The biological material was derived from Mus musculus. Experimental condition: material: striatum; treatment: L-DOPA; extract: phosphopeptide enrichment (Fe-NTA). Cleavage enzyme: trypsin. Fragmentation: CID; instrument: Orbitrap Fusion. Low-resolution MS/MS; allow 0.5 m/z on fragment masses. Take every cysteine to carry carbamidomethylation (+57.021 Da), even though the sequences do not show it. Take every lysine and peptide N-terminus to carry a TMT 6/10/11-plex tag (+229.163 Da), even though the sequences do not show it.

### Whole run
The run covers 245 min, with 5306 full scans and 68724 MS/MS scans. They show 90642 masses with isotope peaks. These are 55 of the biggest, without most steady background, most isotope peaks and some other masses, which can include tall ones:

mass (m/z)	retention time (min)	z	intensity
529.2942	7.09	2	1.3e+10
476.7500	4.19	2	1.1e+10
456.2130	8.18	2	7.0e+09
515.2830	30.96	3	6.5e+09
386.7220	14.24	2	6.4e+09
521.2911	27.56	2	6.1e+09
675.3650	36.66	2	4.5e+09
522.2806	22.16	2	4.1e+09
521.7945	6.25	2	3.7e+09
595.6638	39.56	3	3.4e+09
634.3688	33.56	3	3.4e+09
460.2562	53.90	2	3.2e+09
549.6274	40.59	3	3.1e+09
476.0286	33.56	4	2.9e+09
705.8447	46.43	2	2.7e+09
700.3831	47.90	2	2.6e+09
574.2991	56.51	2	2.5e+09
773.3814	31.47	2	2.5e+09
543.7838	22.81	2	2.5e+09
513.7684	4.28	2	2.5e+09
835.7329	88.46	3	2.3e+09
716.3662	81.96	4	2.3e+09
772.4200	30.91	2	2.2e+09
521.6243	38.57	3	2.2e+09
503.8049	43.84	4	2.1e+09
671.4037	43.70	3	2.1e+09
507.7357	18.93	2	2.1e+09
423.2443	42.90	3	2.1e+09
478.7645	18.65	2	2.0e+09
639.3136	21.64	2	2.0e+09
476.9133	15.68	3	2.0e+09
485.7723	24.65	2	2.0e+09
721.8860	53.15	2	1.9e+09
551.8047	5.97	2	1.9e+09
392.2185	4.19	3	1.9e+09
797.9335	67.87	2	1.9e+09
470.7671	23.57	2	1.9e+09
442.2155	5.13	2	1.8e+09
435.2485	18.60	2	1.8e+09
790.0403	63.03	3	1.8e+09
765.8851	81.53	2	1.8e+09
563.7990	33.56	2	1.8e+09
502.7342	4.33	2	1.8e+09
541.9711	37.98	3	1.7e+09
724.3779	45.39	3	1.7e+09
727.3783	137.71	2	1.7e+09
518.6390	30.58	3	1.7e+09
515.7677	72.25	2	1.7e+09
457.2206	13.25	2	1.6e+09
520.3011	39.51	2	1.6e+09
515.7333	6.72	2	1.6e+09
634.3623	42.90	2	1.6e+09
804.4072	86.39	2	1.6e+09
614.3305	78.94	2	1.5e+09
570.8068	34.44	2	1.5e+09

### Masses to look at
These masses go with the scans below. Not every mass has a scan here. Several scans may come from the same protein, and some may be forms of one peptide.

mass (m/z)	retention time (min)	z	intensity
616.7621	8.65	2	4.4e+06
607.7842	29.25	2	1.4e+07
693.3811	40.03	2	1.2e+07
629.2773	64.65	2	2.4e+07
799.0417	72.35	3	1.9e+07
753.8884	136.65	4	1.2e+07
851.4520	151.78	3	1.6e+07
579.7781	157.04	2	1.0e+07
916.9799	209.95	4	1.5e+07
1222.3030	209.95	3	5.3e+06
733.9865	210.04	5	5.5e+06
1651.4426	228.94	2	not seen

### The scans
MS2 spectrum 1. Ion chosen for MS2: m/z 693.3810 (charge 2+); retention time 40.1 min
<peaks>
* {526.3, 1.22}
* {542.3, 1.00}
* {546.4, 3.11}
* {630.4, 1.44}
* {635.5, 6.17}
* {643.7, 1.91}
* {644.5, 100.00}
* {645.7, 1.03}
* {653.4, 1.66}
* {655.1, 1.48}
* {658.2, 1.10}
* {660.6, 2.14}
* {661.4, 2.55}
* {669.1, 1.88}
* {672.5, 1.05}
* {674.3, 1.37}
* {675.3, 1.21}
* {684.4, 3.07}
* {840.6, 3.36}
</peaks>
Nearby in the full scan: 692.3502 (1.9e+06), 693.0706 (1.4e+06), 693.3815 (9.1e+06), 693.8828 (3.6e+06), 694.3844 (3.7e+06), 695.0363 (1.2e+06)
Putative IDs:
1. RAS[Phospho]TDLGK, low
2. RAST[Phospho]DLGK, very low
Too few site-determining ions to place the modification firmly.
From: A-kinase anchor protein SPHKAP (Sphkap, Q6NSW3)
Marked peaks for the first candidate: 526.3 b3-H3PO4, 546.4 y3, 644.5 parent-H3PO4++, 661.4 y4, 684.4 parent-H2O++, 840.6 b5

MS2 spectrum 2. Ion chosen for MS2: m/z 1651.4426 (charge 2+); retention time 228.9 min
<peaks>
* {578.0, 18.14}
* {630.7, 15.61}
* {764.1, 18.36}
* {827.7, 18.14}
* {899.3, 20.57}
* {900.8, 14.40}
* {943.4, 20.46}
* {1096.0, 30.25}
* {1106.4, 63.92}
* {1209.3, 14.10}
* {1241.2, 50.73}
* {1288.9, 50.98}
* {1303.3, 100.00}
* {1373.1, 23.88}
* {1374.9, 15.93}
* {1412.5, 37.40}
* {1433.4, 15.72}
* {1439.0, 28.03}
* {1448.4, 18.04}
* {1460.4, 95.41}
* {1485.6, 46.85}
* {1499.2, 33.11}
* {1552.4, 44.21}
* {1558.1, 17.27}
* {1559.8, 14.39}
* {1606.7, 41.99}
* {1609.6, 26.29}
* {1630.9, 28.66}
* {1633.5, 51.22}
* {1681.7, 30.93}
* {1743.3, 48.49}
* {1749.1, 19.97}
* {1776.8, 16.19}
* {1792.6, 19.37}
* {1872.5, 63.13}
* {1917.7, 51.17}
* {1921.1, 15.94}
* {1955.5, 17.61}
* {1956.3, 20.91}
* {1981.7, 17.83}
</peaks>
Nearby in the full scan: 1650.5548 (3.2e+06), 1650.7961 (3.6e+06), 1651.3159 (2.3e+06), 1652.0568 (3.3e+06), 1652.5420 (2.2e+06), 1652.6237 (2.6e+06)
Putative IDs: no peptide assigned

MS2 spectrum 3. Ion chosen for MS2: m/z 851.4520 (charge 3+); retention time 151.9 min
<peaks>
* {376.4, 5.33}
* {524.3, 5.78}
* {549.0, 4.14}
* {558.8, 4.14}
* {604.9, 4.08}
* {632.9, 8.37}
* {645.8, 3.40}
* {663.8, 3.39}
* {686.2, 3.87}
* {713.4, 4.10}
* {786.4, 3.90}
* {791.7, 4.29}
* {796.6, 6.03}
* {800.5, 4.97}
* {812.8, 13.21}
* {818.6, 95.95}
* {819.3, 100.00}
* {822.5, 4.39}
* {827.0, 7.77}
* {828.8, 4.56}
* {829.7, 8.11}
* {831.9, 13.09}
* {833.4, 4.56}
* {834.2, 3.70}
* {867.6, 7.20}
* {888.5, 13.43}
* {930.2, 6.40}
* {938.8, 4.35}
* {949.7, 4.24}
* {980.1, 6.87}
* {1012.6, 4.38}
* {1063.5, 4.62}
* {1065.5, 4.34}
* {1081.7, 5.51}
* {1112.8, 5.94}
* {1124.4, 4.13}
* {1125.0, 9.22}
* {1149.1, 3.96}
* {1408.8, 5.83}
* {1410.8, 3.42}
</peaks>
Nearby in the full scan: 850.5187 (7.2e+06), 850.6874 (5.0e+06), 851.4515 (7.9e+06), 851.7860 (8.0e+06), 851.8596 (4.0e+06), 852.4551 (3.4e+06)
Putative IDs:
1. VFLAECYNLS[Phospho]PTKDK, fairly high
2. VFLAECYNLSPT[Phospho]KDK, very low
Too few site-determining ions to place the modification firmly.
From: NT-3 growth factor receptor (Ntrk3, Q6VNS1)
Marked peaks for the first candidate: 376.4 y1, 604.9 b8-H2O++, 663.8 y7++, 819.3 parent-H3PO4+++, 833.4 y10-H3PO4++, 1063.5 y14-H3PO4++, 1408.8 b10-H3PO4

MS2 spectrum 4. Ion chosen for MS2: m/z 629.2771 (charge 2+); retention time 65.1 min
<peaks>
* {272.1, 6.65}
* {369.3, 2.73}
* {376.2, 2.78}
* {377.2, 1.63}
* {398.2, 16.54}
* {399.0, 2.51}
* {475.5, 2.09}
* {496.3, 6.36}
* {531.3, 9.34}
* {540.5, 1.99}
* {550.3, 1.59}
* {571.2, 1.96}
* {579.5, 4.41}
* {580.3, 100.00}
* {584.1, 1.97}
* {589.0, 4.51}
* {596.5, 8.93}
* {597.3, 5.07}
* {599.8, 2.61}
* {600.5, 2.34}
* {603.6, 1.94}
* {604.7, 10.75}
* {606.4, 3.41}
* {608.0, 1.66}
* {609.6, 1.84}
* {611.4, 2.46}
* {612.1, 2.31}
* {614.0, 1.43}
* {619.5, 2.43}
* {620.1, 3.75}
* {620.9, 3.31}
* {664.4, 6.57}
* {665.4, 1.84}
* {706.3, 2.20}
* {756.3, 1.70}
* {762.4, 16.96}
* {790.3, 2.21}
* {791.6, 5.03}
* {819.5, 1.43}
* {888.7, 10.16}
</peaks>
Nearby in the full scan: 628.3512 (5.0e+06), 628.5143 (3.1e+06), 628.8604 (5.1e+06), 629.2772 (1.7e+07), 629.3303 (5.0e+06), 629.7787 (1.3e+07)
Putative IDs:
1. VS[Phospho]PPES[Phospho]PR, high
From: Regulating synaptic membrane exocytosis 1 (Rims1, F6VBV0)
Marked peaks: 272.1 y2, 398.2 b2-H3PO4, 399.0 b2-H3PO4 iso1, 496.3 b2, 580.3 parent-H3PO4++, 664.4 y6-H3PO4, 762.4 y6, 819.5 b5

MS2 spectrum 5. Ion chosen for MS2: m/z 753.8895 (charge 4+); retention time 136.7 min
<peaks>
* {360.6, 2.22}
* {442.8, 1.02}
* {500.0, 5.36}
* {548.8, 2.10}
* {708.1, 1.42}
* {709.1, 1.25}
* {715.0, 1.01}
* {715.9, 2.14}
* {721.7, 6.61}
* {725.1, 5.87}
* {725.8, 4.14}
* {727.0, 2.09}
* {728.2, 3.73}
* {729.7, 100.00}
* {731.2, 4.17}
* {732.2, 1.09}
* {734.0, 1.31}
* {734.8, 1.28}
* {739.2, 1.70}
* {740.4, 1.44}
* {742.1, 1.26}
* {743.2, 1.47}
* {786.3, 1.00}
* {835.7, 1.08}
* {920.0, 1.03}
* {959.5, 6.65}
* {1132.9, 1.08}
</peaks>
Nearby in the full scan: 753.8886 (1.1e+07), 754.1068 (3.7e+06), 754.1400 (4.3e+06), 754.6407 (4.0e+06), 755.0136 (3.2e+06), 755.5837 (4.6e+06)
Putative IDs:
1. RQHS[Phospho]YDTFVDLQKEEAALAPR, fairly high
From: Glutamate receptor ionotropic, NMDA 2B (Grin2b, Q01097)
Marked peaks: 360.6 b4-H3PO4++, 500.0 b6-H3PO4++, 548.8 b6++, 728.2 y11++, 729.7 parent-H3PO4++++, 731.2 b10-H3PO4++, 959.5 y15++

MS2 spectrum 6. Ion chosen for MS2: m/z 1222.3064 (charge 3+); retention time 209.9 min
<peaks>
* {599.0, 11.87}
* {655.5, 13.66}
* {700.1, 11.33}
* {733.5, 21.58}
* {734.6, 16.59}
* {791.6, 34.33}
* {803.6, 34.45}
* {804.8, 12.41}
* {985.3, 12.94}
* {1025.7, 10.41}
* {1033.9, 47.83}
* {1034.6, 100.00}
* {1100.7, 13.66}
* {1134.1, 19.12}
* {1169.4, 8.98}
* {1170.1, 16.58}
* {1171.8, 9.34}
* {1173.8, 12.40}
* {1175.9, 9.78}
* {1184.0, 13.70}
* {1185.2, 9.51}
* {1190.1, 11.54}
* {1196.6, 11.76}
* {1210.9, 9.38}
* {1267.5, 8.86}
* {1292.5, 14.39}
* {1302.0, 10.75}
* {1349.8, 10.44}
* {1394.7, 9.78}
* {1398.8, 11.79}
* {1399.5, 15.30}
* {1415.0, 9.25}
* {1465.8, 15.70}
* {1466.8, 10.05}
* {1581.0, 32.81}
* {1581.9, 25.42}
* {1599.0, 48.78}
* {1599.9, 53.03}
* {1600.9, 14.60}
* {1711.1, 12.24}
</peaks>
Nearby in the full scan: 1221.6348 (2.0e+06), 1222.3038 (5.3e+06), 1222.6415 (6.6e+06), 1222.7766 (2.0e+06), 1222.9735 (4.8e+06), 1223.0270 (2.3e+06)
Putative IDs:
1. VAPLATTEDSLASIPFIDEPTS[Phospho]PSIDLQAK, fairly high
From: Rho GTPase-activating protein 23 (Arhgap23, Q69ZH9)
Marked peaks: 700.1 b12++, 733.5 y11++, 803.6 y5, 804.8 y5 iso1, 1033.9 y16++, 1100.7 y8, 1134.1 y18++, 1190.1 parent-H3PO4+++, 1196.6 b10-H2O, 1398.8 b12, 1465.8 y11, 1466.8 y11 iso1, 1581.0 b14-H2O, 1581.9 b14-H2O iso1, 1599.0 b14, 1599.9 b14 iso1

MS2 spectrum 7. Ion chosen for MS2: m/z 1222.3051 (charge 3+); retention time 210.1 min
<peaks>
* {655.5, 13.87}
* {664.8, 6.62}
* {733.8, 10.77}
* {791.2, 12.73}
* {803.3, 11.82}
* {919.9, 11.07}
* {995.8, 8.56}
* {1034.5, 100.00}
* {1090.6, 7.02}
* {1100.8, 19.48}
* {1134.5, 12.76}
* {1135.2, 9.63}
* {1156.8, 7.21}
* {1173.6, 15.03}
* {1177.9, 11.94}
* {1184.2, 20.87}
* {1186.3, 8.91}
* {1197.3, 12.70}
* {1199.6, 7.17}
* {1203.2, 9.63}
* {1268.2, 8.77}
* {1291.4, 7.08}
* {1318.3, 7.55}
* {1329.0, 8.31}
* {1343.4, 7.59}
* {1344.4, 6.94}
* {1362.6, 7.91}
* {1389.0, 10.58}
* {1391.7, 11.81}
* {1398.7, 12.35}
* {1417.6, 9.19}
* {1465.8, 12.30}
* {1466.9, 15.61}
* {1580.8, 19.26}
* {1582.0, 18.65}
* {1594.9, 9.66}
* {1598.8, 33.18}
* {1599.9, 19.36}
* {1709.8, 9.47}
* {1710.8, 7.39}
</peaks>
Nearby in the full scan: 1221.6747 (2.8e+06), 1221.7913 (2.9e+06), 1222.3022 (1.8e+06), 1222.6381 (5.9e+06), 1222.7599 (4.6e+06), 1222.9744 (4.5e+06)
The same precursor as scan 6 and at about the same time. Recurring here: scan 6's b12, b14, y5, y11 and y18++.
Putative IDs:
1. VAPLATTEDSLASIPFIDEPTS[Phospho]PSIDLQAK, fairly high
From: Rho GTPase-activating protein 23 (Arhgap23, Q69ZH9)
Marked peaks: 803.3 y5, 1034.5 y16++, 1090.6 y17++, 1100.8 b19++ or y8, 1134.5 y18++, 1199.6 b21++, 1318.3 y22-H2O++, 1391.7 y23++, 1398.7 b12, 1465.8 y11, 1580.8 b14-H2O, 1594.9 y12, 1598.8 b14, 1599.9 b14 iso1, 1709.8 y13, 1710.8 y13 iso1

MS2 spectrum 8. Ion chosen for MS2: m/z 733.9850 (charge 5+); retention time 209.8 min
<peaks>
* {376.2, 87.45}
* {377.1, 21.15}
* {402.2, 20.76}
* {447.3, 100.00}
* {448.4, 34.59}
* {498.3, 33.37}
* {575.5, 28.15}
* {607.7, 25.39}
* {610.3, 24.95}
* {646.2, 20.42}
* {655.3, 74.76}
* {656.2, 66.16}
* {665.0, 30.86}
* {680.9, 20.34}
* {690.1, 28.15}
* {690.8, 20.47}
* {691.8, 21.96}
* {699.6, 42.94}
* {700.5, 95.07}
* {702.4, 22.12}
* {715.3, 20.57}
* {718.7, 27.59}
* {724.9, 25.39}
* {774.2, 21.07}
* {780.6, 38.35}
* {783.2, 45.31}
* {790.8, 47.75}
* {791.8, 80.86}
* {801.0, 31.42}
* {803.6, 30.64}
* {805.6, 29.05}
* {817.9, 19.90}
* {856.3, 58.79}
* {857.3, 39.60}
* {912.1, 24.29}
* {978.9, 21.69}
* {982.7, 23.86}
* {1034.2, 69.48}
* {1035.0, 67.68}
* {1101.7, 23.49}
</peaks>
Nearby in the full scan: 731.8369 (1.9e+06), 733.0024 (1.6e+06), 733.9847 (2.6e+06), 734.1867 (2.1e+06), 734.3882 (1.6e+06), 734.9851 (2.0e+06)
Putative IDs:
1. VAPLATTEDSLASIPFIDEPTS[Phospho]PSIDLQAK with an M+1 precursor, very low
2. VAPLATTEDS[Phospho]LASIPFIDEPTSPSIDLQAK with an M+1 precursor, very low
3. VAPLAT[Phospho]TEDSLASIPFIDEPTSPSIDLQAK with an M+1 precursor, very low
4. VAPLATTEDSLASIPFIDEPT[Phospho]SPSIDLQAK with an M+1 precursor, very low
Too few site-determining ions to place the modification firmly.
From: Rho GTPase-activating protein 23 (Arhgap23, Q69ZH9), if the peptide is right
Marked peaks for the first candidate: 376.2 y1, 377.1 y1 iso1, 402.2 y5++, 447.3 y2, 448.4 y2 iso1, 575.5 y3, 610.3 b4, 803.6 y5, 912.1 y14++, 978.9 b17++, 1034.2 y16++

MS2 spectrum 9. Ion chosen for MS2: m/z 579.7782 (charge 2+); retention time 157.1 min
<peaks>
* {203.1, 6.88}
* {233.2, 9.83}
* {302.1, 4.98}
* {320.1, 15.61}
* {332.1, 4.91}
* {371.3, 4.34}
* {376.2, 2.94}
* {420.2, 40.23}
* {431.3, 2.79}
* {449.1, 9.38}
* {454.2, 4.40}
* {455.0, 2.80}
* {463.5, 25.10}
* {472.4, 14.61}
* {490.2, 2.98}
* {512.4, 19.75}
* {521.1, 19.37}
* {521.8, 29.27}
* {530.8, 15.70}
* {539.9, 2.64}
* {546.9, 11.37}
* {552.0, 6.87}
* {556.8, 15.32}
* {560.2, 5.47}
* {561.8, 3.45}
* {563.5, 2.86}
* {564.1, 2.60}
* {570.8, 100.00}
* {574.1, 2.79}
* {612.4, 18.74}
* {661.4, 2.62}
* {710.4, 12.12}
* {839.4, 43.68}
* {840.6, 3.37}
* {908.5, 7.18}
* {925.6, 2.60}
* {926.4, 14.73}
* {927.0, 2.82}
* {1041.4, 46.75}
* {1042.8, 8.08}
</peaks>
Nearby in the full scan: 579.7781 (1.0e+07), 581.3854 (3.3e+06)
Putative IDs:
1. LS[Phospho]SIESDV, low
2. LSS[Phospho]IESDV, low
Too few site-determining ions to place the modification firmly.
From: Glutamate receptor ionotropic, NMDA 2B (Grin2b, Q01097)
Marked peaks for the first candidate: 233.2 y2, 302.1 y3-H2O, 320.1 y3, 449.1 y4, 530.8 parent-H3PO4++, 570.8 parent-H2O++, 612.4 b4-H3PO4, 710.4 b4, 839.4 b5, 840.6 b5 iso1, 908.5 b6-H2O, 926.4 b6, 1041.4 b7

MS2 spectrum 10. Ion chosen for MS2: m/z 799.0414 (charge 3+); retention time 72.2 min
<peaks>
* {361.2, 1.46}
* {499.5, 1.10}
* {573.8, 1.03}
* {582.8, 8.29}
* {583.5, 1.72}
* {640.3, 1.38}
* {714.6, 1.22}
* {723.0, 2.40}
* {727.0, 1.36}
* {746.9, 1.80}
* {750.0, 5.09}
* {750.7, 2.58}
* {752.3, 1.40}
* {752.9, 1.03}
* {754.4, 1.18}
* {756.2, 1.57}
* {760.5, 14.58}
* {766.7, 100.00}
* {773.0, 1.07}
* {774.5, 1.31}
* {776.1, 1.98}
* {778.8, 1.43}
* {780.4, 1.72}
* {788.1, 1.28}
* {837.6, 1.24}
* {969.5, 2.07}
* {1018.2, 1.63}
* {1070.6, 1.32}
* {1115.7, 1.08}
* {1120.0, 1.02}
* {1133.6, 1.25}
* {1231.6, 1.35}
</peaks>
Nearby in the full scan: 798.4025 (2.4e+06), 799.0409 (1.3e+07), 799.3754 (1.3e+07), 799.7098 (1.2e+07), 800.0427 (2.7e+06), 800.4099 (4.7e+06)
Putative IDs:
1. S[Phospho]KSCDDGLNTFRDEGR, low
2. SKS[Phospho]CDDGLNTFRDEGR, low
Too few site-determining ions to place the modification firmly.
From: Rho GTPase-activating protein 23 (Arhgap23, Q69ZH9)
Marked peaks for the first candidate: 582.8 y10++, 766.7 parent-H3PO4+++, 969.5 b13-H3PO4++

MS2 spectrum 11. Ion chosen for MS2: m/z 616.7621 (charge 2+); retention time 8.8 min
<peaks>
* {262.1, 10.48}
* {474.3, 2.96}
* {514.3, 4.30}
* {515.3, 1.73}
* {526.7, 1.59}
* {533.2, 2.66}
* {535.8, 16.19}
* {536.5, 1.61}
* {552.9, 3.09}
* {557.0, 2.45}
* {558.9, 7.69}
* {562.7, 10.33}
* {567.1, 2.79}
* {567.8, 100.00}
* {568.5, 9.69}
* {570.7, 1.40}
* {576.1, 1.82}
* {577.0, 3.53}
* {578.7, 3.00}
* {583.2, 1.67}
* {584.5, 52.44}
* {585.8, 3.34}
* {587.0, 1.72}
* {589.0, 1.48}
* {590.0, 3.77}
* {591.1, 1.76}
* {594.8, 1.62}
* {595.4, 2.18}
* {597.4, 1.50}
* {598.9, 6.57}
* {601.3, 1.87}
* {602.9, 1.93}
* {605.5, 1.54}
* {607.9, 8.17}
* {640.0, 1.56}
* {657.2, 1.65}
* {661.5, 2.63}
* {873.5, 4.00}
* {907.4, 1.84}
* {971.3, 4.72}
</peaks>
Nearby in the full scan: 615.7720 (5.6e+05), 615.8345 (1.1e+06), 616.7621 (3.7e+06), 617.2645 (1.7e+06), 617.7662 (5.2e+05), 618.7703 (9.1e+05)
Putative IDs:
1. QSS[Phospho]M[Oxidation]PDSR, very low
2. QS[Phospho]SM[Oxidation]PDSR, very low
Too few site-determining ions to place the modification firmly.
From: A-kinase anchor protein SPHKAP (Sphkap, Q6NSW3), if the peptide is right
Marked peaks for the first candidate: 262.1 y2, 474.3 y4, 514.3 b3-H3PO4, 515.3 b3-H3PO4 iso1, 567.8 parent-H3PO4++, 584.5 a3, 595.4 b3-NH3, 607.9 parent-H2O++, 661.5 b4-H3PO4, 873.5 b6-H3PO4, 971.3 b6

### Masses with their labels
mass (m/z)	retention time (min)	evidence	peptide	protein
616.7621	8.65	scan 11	QSS[Phospho]M[Oxidation]PDSR (only a guess)	Sphkap, if the peptide is right
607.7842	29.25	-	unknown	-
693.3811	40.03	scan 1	RAS[Phospho]TDLGK (site uncertain)	Sphkap
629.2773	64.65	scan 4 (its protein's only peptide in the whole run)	VS[Phospho]PPES[Phospho]PR	Rims1 (rests on one peptide)
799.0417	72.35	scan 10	S[Phospho]KSCDDGLNTFRDEGR (site uncertain)	Arhgap23
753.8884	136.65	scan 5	RQHS[Phospho]YDTFVDLQKEEAALAPR	Grin2b
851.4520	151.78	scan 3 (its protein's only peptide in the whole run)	VFLAECYNLS[Phospho]PTKDK (site uncertain)	Ntrk3 (rests on one peptide)
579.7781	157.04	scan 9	LS[Phospho]SIESDV (site uncertain)	Grin2b
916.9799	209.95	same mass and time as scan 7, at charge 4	VAPLATTEDSLASIPFIDEPTS[Phospho]PSIDLQAK	Arhgap23
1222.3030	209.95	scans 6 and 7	VAPLATTEDSLASIPFIDEPTS[Phospho]PSIDLQAK	Arhgap23
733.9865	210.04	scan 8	VAPLATTEDSLASIPFIDEPTS[Phospho]PSIDLQAK with an M+1 precursor (only a guess)	Arhgap23, if the peptide is right
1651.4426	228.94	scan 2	unknown	-

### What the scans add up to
- Scans 5 and 9: 2 peptides of Glutamate receptor ionotropic, NMDA 2B (Grin2b, Q01097). These scans cover residues 1300-1320 and 1475-1482 of its 1482 residues.
- Scans 6, 7 and 10: 2 peptides of Rho GTPase-activating protein 23 (Arhgap23, Q69ZH9). These scans cover residues 529-558 and 617-632 of its 1483 residues. Scan 8 may belong here too.